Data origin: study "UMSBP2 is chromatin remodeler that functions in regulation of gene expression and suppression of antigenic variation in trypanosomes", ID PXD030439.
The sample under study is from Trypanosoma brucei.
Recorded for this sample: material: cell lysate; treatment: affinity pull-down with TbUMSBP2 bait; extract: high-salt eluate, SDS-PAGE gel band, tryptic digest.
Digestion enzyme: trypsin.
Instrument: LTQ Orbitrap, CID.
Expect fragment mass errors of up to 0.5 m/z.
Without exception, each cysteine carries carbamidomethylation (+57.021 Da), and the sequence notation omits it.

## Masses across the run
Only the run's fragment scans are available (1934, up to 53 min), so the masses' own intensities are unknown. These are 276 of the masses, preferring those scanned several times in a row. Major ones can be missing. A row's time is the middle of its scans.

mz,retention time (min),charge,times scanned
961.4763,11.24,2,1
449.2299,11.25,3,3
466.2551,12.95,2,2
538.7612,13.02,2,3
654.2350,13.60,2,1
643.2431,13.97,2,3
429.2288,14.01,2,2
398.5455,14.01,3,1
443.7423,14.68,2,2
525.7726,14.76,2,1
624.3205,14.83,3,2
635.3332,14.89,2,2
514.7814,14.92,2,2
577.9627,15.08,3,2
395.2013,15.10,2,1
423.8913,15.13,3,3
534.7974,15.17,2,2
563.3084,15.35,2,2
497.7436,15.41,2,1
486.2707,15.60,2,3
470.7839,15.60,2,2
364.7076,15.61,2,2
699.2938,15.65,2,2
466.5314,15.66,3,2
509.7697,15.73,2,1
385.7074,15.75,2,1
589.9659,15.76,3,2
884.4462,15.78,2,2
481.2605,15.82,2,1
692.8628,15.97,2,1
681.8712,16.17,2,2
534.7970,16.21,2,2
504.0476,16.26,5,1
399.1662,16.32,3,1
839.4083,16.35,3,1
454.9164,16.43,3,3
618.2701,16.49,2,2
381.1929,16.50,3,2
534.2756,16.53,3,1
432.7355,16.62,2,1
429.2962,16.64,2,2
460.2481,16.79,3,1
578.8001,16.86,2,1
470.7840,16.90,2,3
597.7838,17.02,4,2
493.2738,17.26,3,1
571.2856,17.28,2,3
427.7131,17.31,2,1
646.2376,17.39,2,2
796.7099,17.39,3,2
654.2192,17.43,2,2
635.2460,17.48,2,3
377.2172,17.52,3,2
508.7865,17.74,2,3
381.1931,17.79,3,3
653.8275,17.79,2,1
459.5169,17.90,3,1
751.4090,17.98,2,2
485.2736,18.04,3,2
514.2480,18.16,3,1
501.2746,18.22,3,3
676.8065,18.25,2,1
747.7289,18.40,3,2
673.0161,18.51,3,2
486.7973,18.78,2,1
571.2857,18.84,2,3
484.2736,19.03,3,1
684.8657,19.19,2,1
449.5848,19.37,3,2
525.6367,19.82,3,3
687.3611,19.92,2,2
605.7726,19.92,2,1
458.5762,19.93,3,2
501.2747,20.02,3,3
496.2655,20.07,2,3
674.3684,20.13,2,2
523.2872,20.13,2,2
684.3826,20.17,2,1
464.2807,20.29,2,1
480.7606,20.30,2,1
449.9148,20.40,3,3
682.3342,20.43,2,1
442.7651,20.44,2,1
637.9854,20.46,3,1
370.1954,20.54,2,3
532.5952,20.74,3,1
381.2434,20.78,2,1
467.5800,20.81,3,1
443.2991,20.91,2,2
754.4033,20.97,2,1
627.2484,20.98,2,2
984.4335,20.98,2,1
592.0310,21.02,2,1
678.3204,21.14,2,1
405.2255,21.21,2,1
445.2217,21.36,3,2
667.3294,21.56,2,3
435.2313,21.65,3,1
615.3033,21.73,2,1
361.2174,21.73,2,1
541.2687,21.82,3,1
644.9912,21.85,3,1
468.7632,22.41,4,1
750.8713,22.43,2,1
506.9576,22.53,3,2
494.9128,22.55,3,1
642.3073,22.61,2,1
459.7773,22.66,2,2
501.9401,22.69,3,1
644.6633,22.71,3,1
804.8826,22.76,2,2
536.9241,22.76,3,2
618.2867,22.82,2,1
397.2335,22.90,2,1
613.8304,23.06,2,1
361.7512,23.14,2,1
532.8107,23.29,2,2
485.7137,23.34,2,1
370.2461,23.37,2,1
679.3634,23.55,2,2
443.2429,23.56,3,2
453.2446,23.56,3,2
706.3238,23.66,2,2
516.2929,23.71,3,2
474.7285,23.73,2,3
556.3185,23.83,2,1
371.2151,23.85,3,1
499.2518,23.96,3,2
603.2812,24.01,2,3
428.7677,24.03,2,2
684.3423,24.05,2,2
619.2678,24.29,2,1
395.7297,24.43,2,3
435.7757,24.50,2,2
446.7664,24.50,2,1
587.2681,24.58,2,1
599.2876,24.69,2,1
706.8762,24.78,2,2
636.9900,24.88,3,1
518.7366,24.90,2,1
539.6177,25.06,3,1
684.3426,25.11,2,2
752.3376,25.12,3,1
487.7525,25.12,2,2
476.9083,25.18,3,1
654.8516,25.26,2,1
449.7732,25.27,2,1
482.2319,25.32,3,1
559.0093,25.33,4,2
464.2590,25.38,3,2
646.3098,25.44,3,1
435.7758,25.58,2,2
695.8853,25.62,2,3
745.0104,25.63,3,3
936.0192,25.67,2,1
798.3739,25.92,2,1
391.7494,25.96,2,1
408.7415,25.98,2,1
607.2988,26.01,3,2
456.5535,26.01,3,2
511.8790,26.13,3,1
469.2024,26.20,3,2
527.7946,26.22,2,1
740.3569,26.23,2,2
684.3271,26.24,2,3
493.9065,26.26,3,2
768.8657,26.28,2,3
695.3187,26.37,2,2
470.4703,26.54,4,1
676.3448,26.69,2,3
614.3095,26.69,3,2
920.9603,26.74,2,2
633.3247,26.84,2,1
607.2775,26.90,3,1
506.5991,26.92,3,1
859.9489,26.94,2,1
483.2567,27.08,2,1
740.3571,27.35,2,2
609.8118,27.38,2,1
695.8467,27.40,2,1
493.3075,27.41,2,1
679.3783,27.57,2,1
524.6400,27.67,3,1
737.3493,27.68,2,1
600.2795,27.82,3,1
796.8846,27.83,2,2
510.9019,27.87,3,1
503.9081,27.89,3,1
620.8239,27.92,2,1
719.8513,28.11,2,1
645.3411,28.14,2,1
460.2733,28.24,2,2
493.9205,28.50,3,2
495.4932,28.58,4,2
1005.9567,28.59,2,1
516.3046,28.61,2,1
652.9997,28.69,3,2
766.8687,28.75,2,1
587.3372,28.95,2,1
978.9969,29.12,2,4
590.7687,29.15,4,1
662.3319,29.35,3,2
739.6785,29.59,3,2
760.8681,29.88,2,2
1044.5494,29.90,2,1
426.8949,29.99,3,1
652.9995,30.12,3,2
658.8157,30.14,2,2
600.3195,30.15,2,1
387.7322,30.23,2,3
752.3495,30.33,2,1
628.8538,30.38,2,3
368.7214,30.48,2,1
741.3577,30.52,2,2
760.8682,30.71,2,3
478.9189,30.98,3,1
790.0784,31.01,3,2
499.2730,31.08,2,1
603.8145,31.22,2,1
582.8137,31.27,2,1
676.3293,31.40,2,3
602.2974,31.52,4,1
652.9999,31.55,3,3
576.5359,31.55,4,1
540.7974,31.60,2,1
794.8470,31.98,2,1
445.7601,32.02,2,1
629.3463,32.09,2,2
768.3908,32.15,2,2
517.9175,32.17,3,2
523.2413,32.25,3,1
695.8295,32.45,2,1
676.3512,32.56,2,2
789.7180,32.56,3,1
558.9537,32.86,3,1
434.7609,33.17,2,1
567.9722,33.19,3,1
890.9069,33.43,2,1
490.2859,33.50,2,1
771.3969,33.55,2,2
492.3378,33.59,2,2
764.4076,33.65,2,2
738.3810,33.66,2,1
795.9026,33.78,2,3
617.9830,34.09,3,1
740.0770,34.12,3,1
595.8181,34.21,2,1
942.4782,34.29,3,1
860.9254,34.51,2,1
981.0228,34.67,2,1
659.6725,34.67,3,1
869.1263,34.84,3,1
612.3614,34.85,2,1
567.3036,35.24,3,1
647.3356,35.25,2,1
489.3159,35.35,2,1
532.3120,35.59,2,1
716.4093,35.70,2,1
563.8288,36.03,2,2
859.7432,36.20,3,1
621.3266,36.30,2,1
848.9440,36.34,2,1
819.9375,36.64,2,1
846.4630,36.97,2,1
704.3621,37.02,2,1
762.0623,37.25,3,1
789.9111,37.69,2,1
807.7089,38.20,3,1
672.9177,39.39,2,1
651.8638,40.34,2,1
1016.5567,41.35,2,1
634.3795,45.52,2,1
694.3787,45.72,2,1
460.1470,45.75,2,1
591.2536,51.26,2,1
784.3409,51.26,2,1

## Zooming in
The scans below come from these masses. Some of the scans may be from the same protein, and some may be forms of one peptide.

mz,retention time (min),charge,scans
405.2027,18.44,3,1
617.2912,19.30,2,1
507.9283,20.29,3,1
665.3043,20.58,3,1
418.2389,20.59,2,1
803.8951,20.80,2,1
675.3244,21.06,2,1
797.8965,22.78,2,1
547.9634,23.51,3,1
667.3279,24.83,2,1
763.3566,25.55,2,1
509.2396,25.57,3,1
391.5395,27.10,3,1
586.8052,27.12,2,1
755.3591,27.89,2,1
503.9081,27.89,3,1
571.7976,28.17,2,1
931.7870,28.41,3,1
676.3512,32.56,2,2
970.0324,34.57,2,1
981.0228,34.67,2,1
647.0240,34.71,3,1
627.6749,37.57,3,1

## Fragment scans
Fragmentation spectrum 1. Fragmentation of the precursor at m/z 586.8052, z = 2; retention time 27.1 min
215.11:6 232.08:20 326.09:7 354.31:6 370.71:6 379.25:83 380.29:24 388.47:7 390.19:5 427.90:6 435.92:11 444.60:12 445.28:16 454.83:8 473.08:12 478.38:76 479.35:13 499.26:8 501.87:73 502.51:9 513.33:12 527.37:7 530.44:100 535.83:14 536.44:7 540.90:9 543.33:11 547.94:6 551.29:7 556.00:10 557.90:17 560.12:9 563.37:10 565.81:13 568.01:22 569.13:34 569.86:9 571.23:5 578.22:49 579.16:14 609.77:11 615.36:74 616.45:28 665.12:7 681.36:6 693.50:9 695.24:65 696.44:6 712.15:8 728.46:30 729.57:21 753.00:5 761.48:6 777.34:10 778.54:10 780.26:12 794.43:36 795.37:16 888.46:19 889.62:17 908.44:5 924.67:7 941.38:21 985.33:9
First choice: IGNCLHVFGR
Match probability: 99%
Protein: DM10 domain-containing protein (Tb11.47.0006, Q387A9)
Assignments: 215.11 is y2-NH3 | 232.08 is y2 | 379.25 is y3 | 380.29 is y3 isotope | 445.28 is b4 | 478.38 is y4 | 479.35 is y4 isotope | 501.87 is y8^2+ | 530.44 is y9^2+ | 578.22 is prec-H2O^2+ | 615.36 is y5 | 616.45 is y5 isotope | 695.24 is b6 | 696.44 is b6 isotope | 728.46 is y6 | 777.34 is b7-NH3 | 794.43 is b7 | 795.37 is b7 isotope | 888.46 is y7 | 941.38 is b8

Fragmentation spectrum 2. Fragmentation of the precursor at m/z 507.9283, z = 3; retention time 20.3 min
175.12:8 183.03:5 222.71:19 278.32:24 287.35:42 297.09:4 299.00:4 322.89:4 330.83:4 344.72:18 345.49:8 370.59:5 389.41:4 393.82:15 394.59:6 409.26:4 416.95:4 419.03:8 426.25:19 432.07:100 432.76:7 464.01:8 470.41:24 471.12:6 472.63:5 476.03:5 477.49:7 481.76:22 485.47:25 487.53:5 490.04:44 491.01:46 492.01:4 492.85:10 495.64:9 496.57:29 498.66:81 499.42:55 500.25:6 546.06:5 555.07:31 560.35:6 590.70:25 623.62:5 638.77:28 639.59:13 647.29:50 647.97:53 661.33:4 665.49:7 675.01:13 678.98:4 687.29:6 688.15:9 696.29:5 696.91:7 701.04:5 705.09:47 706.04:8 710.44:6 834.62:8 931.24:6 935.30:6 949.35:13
First choice: LDNAKYEDEIRR
Match probability: 99%
Protein: DM10 domain-containing protein (Tb11.47.0006, Q387A9)
Assignments: 175.12 is y1 | 222.71 is y3^2+ | 287.35 is y4^2+ | 432.07 is y10^3+ | 470.41 is y11^3+ | 481.76 is y7-H2O^2+ | 491.01 is y7^2+ | 555.07 is y8^2+ | 590.70 is y9^2+ | 647.29 is y10^2+ | 688.15 is y5 | 705.09 is y11^2+ | 949.35 is b8

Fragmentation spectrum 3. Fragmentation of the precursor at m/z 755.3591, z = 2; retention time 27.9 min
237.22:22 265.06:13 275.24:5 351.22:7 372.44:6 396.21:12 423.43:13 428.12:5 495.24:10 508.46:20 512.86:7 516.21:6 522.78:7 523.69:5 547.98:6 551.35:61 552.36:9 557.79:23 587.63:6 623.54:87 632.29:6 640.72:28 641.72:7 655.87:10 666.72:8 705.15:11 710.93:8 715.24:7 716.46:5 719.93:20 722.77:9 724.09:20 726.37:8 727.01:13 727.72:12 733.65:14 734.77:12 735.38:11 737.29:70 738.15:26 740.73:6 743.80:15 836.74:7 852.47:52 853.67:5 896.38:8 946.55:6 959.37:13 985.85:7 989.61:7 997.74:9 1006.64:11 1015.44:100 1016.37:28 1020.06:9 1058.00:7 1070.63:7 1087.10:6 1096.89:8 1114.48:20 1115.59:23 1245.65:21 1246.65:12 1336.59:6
First choice: TYMVYDADKFTR
Match probability: 99%
Protein: DM10 domain-containing protein (Tb11.47.0006, Q387A9)
Assignments: 237.22 is a2 | 265.06 is b2 | 396.21 is b3 | 423.43 is y3 | 495.24 is b4 | 508.46 is y8^2+ | 551.35 is y4 | 552.36 is y4 isotope | 557.79 is y9^2+ | 623.54 is y10^2+ | 705.15 is y11^2+ | 737.29 is y6 | 738.15 is y6 isotope | 852.47 is y7 | 959.37 is b8 | 1015.44 is y8 | 1016.37 is y8 isotope | 1070.63 is b9-NH3 | 1114.48 is y9 | 1245.65 is y10 | 1246.65 is y10 isotope

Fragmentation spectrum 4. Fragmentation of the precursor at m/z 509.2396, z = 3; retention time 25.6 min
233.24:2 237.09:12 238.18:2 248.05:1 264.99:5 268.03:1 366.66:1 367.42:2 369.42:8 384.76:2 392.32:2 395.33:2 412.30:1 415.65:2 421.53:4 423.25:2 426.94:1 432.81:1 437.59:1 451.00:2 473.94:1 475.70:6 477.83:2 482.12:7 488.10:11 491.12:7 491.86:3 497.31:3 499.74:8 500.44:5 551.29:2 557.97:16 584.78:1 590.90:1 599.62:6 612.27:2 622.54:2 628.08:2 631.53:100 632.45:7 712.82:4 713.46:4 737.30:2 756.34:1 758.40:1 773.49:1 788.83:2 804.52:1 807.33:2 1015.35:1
Relative to scan 3, the neutral mass is about 15.99 Da heavier. The peaks in common include scan 3's b2 and y9^2+. Shifted by that mass, divided by the ion's charge: scan 3's y10^2+ to 631.53, y11^2+ to 712.82.
First choice: TYM(ox)VYDADKFTR
Match probability: 99%
Protein: DM10 domain-containing protein (Tb11.47.0006, Q387A9)
Assignments: 237.09 is a2 | 264.99 is b2 | 369.42 is y6^2+ | 395.33 is b6^2+ | 475.70 is y11^3+ | 488.10 is b8^2+ | 557.97 is y9^2+ | 631.53 is y10^2+ | 712.82 is y11^2+

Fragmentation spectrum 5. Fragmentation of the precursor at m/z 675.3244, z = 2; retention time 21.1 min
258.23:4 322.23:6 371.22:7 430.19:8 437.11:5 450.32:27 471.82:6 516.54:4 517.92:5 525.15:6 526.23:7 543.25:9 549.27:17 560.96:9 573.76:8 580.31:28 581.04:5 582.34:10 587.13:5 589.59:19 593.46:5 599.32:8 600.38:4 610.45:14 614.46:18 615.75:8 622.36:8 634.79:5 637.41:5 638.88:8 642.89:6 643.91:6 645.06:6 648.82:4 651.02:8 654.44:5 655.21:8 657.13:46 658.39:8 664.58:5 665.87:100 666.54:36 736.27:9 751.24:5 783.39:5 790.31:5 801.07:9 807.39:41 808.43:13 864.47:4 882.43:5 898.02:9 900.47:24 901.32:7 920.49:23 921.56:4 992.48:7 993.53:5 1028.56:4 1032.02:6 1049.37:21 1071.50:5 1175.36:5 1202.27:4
First choice: TAQELEEVQM(ox)R
Match probability: 99%
Protein: DM10 domain-containing protein (Tb11.47.0006, Q387A9)
Assignments: 322.23 is y2 | 430.19 is b4 | 450.32 is y3 | 526.23 is b5-NH3 | 543.25 is b5 | 549.27 is y4 | 580.31 is y9-H2O^2+ | 589.59 is y9^2+ | 654.44 is b6-H2O | 655.21 is b6-NH3 | 665.87 is prec-H2O^2+ | 783.39 is b7-H2O | 790.31 is y6-NH3 | 807.39 is y6 | 808.43 is y6 isotope | 882.43 is b8-H2O | 900.47 is b8 | 901.32 is b8 isotope | 920.49 is y7 | 921.56 is y7 isotope | 1028.56 is b9 | 1049.37 is y8

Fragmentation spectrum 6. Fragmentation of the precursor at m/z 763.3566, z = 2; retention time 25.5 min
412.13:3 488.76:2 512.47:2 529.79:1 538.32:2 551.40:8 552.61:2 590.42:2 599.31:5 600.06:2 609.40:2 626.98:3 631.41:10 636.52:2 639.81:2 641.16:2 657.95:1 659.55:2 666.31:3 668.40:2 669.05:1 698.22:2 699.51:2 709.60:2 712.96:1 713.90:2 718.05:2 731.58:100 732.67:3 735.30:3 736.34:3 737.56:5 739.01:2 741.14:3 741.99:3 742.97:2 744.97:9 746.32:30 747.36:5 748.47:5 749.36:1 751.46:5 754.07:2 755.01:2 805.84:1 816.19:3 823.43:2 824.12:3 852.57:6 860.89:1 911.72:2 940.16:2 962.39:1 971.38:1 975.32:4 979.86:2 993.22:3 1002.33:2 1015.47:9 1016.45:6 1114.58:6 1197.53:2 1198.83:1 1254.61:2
Relative to scan 3, the neutral mass is about 15.99 Da heavier. The peaks in common include that scan's y4, y6, y7, y8 and y9. Moved by the same mass, divided by the ion's charge: scan 3's b3 to 412.13, b8 to 975.32, y10^2+ to 631.41.
First choice: TYM(ox)VYDADKFTR
Match probability: 90%
Protein: DM10 domain-containing protein (Tb11.47.0006, Q387A9)
Assignments: 412.13 is b3 | 551.40 is y4 | 631.41 is y10^2+ | 666.31 is y5 | 737.56 is y6 | 852.57 is y7 | 975.32 is b8 | 1015.47 is y8 | 1016.45 is y8 isotope | 1114.58 is y9

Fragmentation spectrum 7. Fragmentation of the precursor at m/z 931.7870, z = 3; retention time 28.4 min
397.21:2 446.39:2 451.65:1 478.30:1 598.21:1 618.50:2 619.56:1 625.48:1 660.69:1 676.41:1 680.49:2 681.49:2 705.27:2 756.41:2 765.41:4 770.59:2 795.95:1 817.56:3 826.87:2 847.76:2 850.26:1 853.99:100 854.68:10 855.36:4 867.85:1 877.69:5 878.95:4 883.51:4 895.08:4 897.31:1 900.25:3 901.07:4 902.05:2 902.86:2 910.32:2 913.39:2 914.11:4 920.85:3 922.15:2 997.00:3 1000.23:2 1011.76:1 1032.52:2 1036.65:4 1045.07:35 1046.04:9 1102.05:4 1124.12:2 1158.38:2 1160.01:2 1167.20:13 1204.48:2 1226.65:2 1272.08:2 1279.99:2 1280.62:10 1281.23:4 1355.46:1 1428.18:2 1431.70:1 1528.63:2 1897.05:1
First choice: YAPEMLPTATQTQKSDEQNVDLTGR
Match probability: 90%
Protein: DM10 domain-containing protein (Tb11.47.0006, Q387A9)
Assignments: 705.27 is b6 | 853.99 is y23^3+ | 877.69 is y24^3+ | 1045.07 is y19^2+ | 1102.05 is y20^2+ | 1167.20 is y21^2+ | 1280.62 is y23^2+

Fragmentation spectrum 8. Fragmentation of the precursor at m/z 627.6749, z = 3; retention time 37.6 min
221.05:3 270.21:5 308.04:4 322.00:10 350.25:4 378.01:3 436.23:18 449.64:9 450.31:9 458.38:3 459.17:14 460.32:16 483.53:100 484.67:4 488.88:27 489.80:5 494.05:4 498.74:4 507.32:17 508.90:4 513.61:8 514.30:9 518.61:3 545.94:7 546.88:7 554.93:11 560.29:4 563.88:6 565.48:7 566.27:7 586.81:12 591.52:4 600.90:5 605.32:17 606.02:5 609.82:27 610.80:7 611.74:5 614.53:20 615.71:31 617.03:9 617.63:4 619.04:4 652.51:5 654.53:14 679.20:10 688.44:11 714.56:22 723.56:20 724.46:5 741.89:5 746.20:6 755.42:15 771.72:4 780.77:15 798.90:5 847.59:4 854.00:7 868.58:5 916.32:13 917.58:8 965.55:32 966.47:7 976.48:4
First choice: HIVPLPDGSPITFANFR
Match probability: 99%
Protein: DM10 domain-containing protein (Tb11.47.0006, Q387A9)
Assignments: 350.25 is b3 | 436.23 is y3 | 459.17 is b9^2+ | 483.53 is y8^2+ | 507.32 is y4 | 554.93 is b11-H2O^2+ | 560.29 is b5 | 563.88 is b11^2+ | 605.32 is b12-H2O^2+ | 614.53 is b12^2+ | 714.56 is b14-H2O^2+ | 723.56 is b14^2+ | 755.42 is y6 | 780.77 is b15^2+ | 854.00 is b16^2+ | 868.58 is y7 | 965.55 is y8 | 966.47 is y8 isotope

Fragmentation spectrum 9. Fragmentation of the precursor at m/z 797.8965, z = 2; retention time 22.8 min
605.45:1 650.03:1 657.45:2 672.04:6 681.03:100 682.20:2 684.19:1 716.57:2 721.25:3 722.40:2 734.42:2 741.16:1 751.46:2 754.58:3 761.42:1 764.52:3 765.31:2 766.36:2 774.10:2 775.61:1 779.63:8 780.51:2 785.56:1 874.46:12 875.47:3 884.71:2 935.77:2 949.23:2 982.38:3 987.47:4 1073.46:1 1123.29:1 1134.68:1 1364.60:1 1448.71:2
First choice: YAPEM(ox)LPTATQTQK
Match probability: 99%
Protein: DM10 domain-containing protein (Tb11.47.0006, Q387A9)
Assignments: 672.04 is y12-H2O^2+ | 681.03 is y12^2+ | 716.57 is y13^2+ | 721.25 is b6 | 722.40 is b6 isotope | 874.46 is y8 | 875.47 is y8 isotope | 987.47 is y9

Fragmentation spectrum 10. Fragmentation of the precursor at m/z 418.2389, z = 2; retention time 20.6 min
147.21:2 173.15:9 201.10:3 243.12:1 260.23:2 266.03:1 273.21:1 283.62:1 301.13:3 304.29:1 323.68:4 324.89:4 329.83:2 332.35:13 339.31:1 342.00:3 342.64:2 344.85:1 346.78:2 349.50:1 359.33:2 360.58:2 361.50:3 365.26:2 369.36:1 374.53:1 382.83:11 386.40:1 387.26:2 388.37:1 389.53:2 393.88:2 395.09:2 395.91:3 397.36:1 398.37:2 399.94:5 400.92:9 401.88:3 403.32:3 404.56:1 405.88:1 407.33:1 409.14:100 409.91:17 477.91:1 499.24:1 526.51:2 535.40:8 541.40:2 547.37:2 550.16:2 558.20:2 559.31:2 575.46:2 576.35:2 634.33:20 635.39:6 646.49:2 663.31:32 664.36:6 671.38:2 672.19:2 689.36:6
First choice: ATQQFLK
Match probability: 99%
Protein: DM10 domain-containing protein (Tb11.47.0006, Q387A9)
Assignments: 173.15 is b2 | 260.23 is y2 | 301.13 is b3 | 332.35 is y5^2+ | 382.83 is y6^2+ | 409.14 is prec-H2O^2+ | 535.40 is y4 | 663.31 is y5 | 664.36 is y5 isotope | 689.36 is b6

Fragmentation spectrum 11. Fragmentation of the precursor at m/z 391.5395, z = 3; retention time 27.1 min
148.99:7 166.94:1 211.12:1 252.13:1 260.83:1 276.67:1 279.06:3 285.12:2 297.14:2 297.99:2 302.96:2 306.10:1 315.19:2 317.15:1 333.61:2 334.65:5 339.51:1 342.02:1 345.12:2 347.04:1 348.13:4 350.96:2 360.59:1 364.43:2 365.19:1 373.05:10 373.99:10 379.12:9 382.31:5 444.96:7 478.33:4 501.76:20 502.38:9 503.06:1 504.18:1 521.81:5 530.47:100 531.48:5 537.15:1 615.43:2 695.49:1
Same neutral mass as scan 1, in a different charge state and at about the same time. Recurring here: scan 1's y3, y4, y8^2+ and y9^2+.
First choice: IGNCLHVFGR
Match probability: 99%
Protein: DM10 domain-containing protein (Tb11.47.0006, Q387A9)
Assignments: 285.12 is b3 | 348.13 is b6^2+ | 379.12 is y3 | 478.33 is y4 | 501.76 is y8^2+ | 530.47 is y9^2+

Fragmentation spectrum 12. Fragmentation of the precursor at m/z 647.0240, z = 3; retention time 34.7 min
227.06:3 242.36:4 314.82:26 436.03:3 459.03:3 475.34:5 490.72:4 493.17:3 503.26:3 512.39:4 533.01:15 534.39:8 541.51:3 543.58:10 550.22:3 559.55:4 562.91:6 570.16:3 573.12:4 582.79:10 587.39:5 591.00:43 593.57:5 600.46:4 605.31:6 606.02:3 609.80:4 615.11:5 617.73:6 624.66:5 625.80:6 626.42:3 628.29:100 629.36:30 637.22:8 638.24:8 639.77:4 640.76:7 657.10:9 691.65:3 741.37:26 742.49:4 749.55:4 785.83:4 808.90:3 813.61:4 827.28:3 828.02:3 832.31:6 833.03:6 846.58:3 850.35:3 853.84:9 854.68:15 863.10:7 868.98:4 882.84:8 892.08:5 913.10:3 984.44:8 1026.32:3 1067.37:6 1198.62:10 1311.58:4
First choice: TIAASDPTNLTLLPEQVR
Match probability: 90%
Protein: DM10 domain-containing protein (Tb11.47.0006, Q387A9)
Assignments: 314.82 is y5^2+ | 534.39 is b11-H2O^2+ | 543.58 is b11^2+ | 582.79 is y10-H2O^2+ | 591.00 is b12-H2O^2+ | 628.29 is y5 | 629.36 is y5 isotope | 638.24 is b7-H2O | 741.37 is y6 | 742.49 is y6 isotope | 853.84 is y16-H2O^2+ | 854.68 is y16-NH3^2+ or y7 | 863.10 is y16^2+ | 882.84 is b17^2+ | 984.44 is b10 | 1198.62 is b12 | 1311.58 is b13

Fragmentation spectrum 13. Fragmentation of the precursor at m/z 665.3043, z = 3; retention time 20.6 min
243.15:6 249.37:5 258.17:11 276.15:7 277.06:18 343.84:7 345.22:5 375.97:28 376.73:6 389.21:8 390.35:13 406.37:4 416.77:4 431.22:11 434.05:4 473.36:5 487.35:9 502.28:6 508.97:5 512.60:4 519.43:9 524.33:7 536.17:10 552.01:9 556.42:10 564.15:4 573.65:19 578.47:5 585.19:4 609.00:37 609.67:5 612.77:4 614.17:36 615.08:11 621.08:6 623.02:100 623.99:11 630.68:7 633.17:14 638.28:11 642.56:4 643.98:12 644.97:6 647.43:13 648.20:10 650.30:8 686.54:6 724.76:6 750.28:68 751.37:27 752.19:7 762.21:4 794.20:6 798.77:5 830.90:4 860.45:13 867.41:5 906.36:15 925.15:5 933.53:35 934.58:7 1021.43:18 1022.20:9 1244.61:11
First choice: KYDTNTHIDGVPEDM(ox)SR
Match probability: 99%
Protein: DM10 domain-containing protein (Tb11.47.0006, Q387A9)
Assignments: 375.97 is y6^2+ | 389.21 is b3-H2O | 487.35 is b8^2+ | 502.28 is y9-H2O^2+ | 573.65 is b10^2+ | 614.17 is b11-H2O^2+ or b11-NH3^2+ | 623.02 is b11^2+ | 750.28 is y6 | 751.37 is y6 isotope | 860.45 is b7 | 906.36 is y8 | 933.53 is y16^2+ | 1021.43 is y9 | 1244.61 is b11

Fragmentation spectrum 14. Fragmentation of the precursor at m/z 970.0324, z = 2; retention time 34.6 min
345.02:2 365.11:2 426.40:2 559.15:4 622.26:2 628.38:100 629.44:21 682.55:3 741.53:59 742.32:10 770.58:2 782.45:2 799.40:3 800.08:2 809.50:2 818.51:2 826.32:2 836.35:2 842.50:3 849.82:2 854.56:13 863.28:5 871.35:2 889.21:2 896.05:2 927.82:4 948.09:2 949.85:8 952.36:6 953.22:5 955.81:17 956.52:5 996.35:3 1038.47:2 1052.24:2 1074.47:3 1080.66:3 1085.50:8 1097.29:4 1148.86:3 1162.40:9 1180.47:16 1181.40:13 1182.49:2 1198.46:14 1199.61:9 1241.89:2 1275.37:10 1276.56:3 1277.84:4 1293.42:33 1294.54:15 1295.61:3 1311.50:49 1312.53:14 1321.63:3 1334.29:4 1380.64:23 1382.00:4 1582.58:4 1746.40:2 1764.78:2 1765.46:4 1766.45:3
Same neutral mass as scan 12, at another charge and at about the same time. Shared peaks include that scan's b12, b13, y5 and y6.
First choice: TIAASDPTNLTLLPEQVR
Match probability: 99%
Protein: DM10 domain-containing protein (Tb11.47.0006, Q387A9)
Assignments: 426.40 is b5-H2O | 559.15 is b6 | 628.38 is y5 | 629.44 is y5 isotope | 741.53 is y6 | 836.35 is y7-H2O | 854.56 is y7 | 871.35 is b9 | 955.81 is y8 | 956.52 is a10 | 1085.50 is b11 | 1180.47 is b12-H2O | 1181.40 is b12-H2O isotope | 1198.46 is b12 | 1199.61 is b12 isotope | 1311.50 is b13 | 1312.53 is b13 isotope | 1380.64 is y12 | 1764.78 is b17

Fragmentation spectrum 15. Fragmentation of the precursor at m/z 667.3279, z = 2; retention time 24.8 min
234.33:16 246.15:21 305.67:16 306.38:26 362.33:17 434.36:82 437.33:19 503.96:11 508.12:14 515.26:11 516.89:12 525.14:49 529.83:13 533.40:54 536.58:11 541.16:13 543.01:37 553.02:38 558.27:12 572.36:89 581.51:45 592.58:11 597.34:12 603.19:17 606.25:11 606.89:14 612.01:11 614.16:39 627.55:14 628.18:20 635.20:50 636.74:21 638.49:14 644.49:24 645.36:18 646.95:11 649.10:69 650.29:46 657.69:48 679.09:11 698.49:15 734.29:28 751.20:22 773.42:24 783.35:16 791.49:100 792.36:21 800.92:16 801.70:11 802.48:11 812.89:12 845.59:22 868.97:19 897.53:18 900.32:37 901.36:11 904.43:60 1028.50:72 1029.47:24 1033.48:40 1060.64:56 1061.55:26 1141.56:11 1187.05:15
Against scan 5, the neutral mass is about 15.99 Da lighter. Shared peaks include scan 5's b8 and b9. Shifted by that mass: scan 5's y2 to 306.38, y3 to 434.36, y4 to 533.40, y6 to 791.49, y7 to 904.43.
First choice: TAQELEEVQMR
Match probability: 99%
Protein: DM10 domain-containing protein (Tb11.47.0006, Q387A9)
Assignments: 306.38 is y2 | 434.36 is y3 | 515.26 is y4-H2O or a5 | 533.40 is y4 | 581.51 is y9^2+ | 773.42 is y6-H2O or a7 | 783.35 is b7-H2O | 791.49 is y6 | 792.36 is y6 isotope | 900.32 is b8 | 901.36 is b8 isotope | 904.43 is y7 | 1028.50 is b9 | 1029.47 is b9 isotope | 1033.48 is y8 | 1141.56 is b10-H2O

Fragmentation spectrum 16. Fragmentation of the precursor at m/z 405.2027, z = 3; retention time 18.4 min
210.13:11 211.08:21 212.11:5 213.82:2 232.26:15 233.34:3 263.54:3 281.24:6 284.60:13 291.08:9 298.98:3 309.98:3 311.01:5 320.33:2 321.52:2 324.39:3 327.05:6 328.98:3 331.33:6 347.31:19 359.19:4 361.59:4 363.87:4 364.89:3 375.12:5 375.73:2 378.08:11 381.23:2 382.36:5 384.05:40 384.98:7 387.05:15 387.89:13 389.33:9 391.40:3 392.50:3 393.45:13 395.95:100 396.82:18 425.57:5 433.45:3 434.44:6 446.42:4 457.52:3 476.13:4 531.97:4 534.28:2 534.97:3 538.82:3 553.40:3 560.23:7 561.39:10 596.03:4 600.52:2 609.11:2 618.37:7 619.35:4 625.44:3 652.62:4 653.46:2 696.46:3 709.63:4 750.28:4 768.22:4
First choice: M(ox)REYGDVTVK
Match probability: 98%
Protein: DM10 domain-containing protein (Tb11.47.0006, Q387A9)
Assignments: 347.31 is y3 | 446.42 is y4 | 561.39 is y5 | 618.37 is y6

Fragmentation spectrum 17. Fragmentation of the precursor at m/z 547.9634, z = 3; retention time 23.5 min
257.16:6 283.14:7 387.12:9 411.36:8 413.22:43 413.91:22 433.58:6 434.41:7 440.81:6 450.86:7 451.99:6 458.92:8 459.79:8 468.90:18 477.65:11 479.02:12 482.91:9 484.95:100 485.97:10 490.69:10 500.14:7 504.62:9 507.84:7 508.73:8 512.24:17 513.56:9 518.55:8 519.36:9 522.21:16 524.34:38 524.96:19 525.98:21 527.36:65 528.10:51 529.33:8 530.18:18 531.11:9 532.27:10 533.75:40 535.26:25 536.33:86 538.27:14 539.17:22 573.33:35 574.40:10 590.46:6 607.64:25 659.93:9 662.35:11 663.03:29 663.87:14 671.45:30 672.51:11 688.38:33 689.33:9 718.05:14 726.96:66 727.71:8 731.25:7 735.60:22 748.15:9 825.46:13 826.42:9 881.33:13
First choice: ATQQFLKHDGEVLR
Match probability: 99%
Protein: DM10 domain-containing protein (Tb11.47.0006, Q387A9)
Assignments: 283.14 is b3-H2O | 387.12 is y3 | 413.22 is y7^2+ | 477.65 is y8^2+ or b8^2+ | 524.34 is y13^3+ | 533.75 is y9^2+ | 535.26 is b9^2+ | 573.33 is y5 | 574.40 is y5 isotope | 607.64 is y10^2+ | 671.45 is y11^2+ | 688.38 is y6 | 735.60 is y12^2+ | 825.46 is y7

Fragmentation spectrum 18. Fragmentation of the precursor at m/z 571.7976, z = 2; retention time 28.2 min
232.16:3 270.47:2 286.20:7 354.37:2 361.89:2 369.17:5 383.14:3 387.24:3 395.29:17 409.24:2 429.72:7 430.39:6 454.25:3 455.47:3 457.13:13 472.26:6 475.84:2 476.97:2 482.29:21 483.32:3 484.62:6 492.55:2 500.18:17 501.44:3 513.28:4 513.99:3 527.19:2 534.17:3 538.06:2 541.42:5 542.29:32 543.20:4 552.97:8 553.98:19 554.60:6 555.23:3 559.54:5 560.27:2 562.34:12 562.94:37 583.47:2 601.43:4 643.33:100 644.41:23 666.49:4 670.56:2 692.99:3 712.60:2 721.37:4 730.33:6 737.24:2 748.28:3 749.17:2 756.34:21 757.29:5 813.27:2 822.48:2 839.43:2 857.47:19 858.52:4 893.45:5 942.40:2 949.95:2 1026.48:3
First choice: VGETITFYGR
Match probability: 99%
Protein: DM10 domain-containing protein (Tb11.47.0006, Q387A9)
Assignments: 232.16 is y2 | 286.20 is b3 | 369.17 is b4-H2O | 387.24 is b4 | 395.29 is y3 | 482.29 is b5-H2O | 483.32 is b5-H2O isotope | 500.18 is b5 | 542.29 is y4 | 543.20 is y4 isotope | 562.94 is prec-H2O^2+ | 583.47 is b6-H2O | 601.43 is b6 | 643.33 is y5 | 644.41 is y5 isotope | 730.33 is b7-H2O | 748.28 is b7 | 749.17 is b7 isotope | 756.34 is y6 | 757.29 is y6 isotope | 839.43 is y7-H2O | 857.47 is y7 | 858.52 is y7 isotope | 893.45 is b8-H2O | 1026.48 is y9-NH3

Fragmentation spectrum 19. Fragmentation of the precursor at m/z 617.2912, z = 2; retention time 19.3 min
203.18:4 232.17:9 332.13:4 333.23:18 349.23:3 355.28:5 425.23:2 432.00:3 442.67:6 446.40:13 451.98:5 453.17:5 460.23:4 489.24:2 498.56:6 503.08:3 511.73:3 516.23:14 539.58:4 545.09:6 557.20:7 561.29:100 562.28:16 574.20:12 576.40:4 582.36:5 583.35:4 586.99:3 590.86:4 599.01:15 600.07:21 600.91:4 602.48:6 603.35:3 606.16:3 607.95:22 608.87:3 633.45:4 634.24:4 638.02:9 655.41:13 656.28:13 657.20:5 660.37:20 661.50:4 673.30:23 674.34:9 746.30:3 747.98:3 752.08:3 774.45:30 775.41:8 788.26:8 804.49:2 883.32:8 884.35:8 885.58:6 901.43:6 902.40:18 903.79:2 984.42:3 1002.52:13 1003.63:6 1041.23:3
First choice: SDEQNVDLTGR
Match probability: 99%
Protein: DM10 domain-containing protein (Tb11.47.0006, Q387A9)
Assignments: 203.18 is b2 | 232.17 is y2 | 332.13 is b3 | 333.23 is y3 | 446.40 is y4 | 460.23 is b4 | 516.23 is y9^2+ | 557.20 is b5-NH3 | 561.29 is y5 | 562.28 is y5 isotope | 574.20 is b5 | 660.37 is y6 | 661.50 is y6 isotope | 673.30 is b6 | 674.34 is b6 isotope | 774.45 is y7 | 775.41 is y7 isotope | 788.26 is b7 | 883.32 is b8-H2O | 884.35 is b8-NH3 | 901.43 is b8 | 902.40 is y8 | 984.42 is b9-H2O | 1002.52 is b9 | 1003.63 is b9 isotope

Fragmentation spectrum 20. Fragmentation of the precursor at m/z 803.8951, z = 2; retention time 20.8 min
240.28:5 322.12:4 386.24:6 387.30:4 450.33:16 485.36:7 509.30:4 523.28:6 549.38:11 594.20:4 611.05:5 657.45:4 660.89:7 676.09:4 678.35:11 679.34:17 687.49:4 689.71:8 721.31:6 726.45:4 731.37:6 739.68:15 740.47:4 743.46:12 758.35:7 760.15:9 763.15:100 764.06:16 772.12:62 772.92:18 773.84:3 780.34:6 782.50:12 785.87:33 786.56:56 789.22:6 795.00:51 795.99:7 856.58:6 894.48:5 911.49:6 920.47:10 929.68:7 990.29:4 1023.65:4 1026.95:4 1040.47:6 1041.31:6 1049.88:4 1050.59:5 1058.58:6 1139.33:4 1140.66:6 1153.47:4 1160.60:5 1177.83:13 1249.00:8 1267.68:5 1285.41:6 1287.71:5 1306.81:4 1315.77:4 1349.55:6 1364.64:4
Against scan 5, the neutral mass is about 257.14 Da heavier. The peaks in common include scan 5's y2, y3, y4 and y7. Shifted by that mass: that scan's b4 to 687.49 (b6 here).
First choice: EKTAQELEEVQM(ox)R
Match probability: 99%
Protein: DM10 domain-containing protein (Tb11.47.0006, Q387A9)
Assignments: 240.28 is b2-H2O | 322.12 is y2 | 450.33 is y3 | 549.38 is y4 | 678.35 is y5 | 687.49 is b6 | 739.68 is y12^2+ | 782.50 is b7-H2O | 795.00 is prec-H2O^2+ | 911.49 is b8-H2O | 920.47 is y7 | 929.68 is b8 | 1040.47 is b9-H2O | 1058.58 is b9 | 1140.66 is b10-NH3 | 1160.60 is y9-NH3 | 1177.83 is y9 | 1267.68 is b11-H2O

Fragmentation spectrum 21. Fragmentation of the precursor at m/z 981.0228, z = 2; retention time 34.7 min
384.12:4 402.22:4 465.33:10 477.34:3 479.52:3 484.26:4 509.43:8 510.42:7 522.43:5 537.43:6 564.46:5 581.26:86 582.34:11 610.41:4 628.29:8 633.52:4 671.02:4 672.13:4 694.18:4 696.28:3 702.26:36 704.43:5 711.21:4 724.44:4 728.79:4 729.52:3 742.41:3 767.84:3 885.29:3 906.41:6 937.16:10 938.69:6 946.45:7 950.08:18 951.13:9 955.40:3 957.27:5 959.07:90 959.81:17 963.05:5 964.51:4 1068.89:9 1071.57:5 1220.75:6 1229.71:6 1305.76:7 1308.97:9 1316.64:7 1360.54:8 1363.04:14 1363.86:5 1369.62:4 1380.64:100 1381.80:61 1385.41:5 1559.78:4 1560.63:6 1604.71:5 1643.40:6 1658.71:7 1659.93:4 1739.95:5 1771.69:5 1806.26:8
First choice: TIAASDPTNLTLLPEQVR + a sodium ion in place of a proton (+21.982 Da) (site open)
Match probability: 25%
Protein: DM10 domain-containing protein (Tb11.47.0006, Q387A9), if the peptide is right
Assignments: 384.12 is y3-H2O | 402.22 is y3 | 581.26 is b6 | 582.34 is b6 isotope | 610.41 is y5-H2O | 628.29 is y5 | 724.44 is y6-NH3 | 955.40 is y8 | 1068.89 is y9 | 1220.75 is b12 | 1305.76 is a13 | 1316.64 is b13-NH3 | 1380.64 is y12 | 1381.80 is y12 isotope | 1559.78 is b15 | 1604.71 is y14

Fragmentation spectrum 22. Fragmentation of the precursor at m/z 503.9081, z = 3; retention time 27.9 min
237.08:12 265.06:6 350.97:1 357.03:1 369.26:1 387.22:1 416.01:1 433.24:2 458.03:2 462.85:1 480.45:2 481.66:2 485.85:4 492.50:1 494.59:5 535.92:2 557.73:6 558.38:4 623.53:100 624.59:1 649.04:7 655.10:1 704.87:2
The same neutral mass as scan 3, at another charge and at about the same time. The peaks in common include that scan's b2, y9^2+, y10^2+ and y11^2+.
First choice: TYMVYDADKFTR
Match probability: 90%
Protein: DM10 domain-containing protein (Tb11.47.0006, Q387A9)
Assignments: 237.08 is a2 | 265.06 is b2 | 480.45 is b8^2+ | 557.73 is y9^2+ | 623.53 is y10^2+ | 704.87 is y11^2+

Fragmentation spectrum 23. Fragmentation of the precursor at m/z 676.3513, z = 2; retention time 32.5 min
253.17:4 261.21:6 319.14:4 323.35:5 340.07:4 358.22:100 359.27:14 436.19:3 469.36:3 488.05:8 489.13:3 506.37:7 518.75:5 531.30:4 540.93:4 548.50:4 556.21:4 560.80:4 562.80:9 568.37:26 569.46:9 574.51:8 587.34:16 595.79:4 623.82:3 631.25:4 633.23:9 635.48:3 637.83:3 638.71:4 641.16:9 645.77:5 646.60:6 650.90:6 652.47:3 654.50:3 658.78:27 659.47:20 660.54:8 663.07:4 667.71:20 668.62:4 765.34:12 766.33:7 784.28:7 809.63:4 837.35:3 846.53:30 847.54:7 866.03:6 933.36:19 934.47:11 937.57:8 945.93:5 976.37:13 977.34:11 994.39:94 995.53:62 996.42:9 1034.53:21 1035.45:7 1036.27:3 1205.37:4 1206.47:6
First choice: FGITSYDPIPGGK
Match probability: 99%
Protein: DM10 domain-containing protein (Tb11.47.0006, Q387A9)
Assignments: 261.21 is y3 | 358.22 is y4 | 359.27 is y4 isotope | 506.37 is b5 | 568.37 is y6 | 569.46 is y6 isotope | 574.51 is y11^2+ | 784.28 is b7 | 846.53 is y8 | 847.54 is y8 isotope | 933.36 is y9 | 934.47 is y9 isotope | 994.39 is b9 | 995.53 is b9 isotope | 1034.53 is y10 | 1035.45 is y10 isotope

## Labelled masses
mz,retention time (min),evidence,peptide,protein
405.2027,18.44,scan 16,M(ox)REYGDVTVK,DM10 domain-containing protein (Q387A9)
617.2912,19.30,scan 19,SDEQNVDLTGR,DM10 domain-containing protein (Q387A9)
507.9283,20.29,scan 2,LDNAKYEDEIRR,DM10 domain-containing protein (Q387A9)
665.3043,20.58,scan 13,KYDTNTHIDGVPEDM(ox)SR,DM10 domain-containing protein (Q387A9)
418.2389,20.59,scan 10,ATQQFLK,DM10 domain-containing protein (Q387A9)
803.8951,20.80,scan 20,EKTAQELEEVQM(ox)R,DM10 domain-containing protein (Q387A9)
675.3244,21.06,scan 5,TAQELEEVQM(ox)R,DM10 domain-containing protein (Q387A9)
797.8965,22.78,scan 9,YAPEM(ox)LPTATQTQK,DM10 domain-containing protein (Q387A9)
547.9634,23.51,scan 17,ATQQFLKHDGEVLR,DM10 domain-containing protein (Q387A9)
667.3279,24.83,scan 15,TAQELEEVQMR,DM10 domain-containing protein (Q387A9)
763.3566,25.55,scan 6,TYM(ox)VYDADKFTR,DM10 domain-containing protein (Q387A9)
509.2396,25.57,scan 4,TYM(ox)VYDADKFTR,DM10 domain-containing protein (Q387A9)
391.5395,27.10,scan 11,IGNCLHVFGR,DM10 domain-containing protein (Q387A9)
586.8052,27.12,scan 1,IGNCLHVFGR,DM10 domain-containing protein (Q387A9)
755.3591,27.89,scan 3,TYMVYDADKFTR,DM10 domain-containing protein (Q387A9)
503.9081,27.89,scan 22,TYMVYDADKFTR,DM10 domain-containing protein (Q387A9)
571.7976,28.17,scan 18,VGETITFYGR,DM10 domain-containing protein (Q387A9)
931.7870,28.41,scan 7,YAPEMLPTATQTQKSDEQNVDLTGR,DM10 domain-containing protein (Q387A9)
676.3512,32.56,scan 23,FGITSYDPIPGGK,DM10 domain-containing protein (Q387A9)
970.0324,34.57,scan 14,TIAASDPTNLTLLPEQVR,DM10 domain-containing protein (Q387A9)
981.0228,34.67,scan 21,"TIAASDPTNLTLLPEQVR, carrying a sodium ion in place of a proton (+21.982 Da) at an undetermined site (only a guess)","DM10 domain-containing protein (Q387A9), if the peptide is right"
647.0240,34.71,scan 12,TIAASDPTNLTLLPEQVR,DM10 domain-containing protein (Q387A9)
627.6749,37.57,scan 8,HIVPLPDGSPITFANFR,DM10 domain-containing protein (Q387A9)

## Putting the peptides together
- Scans 1, 2, 3, 4, 5, 6, 7, 8, 9, 10, 11, 12, 13, 14, 15, 16, 17, 18, 19, 20, 22 and 23: 16 peptides of DM10 domain-containing protein (Tb11.47.0006, Q387A9). These scans cover residues 41-57, 69-93, 150-188, 224-255, 342-351, 370-382, 395-407, 414-423 and 428-439 of its 752 residues. Scan 21 may belong here too.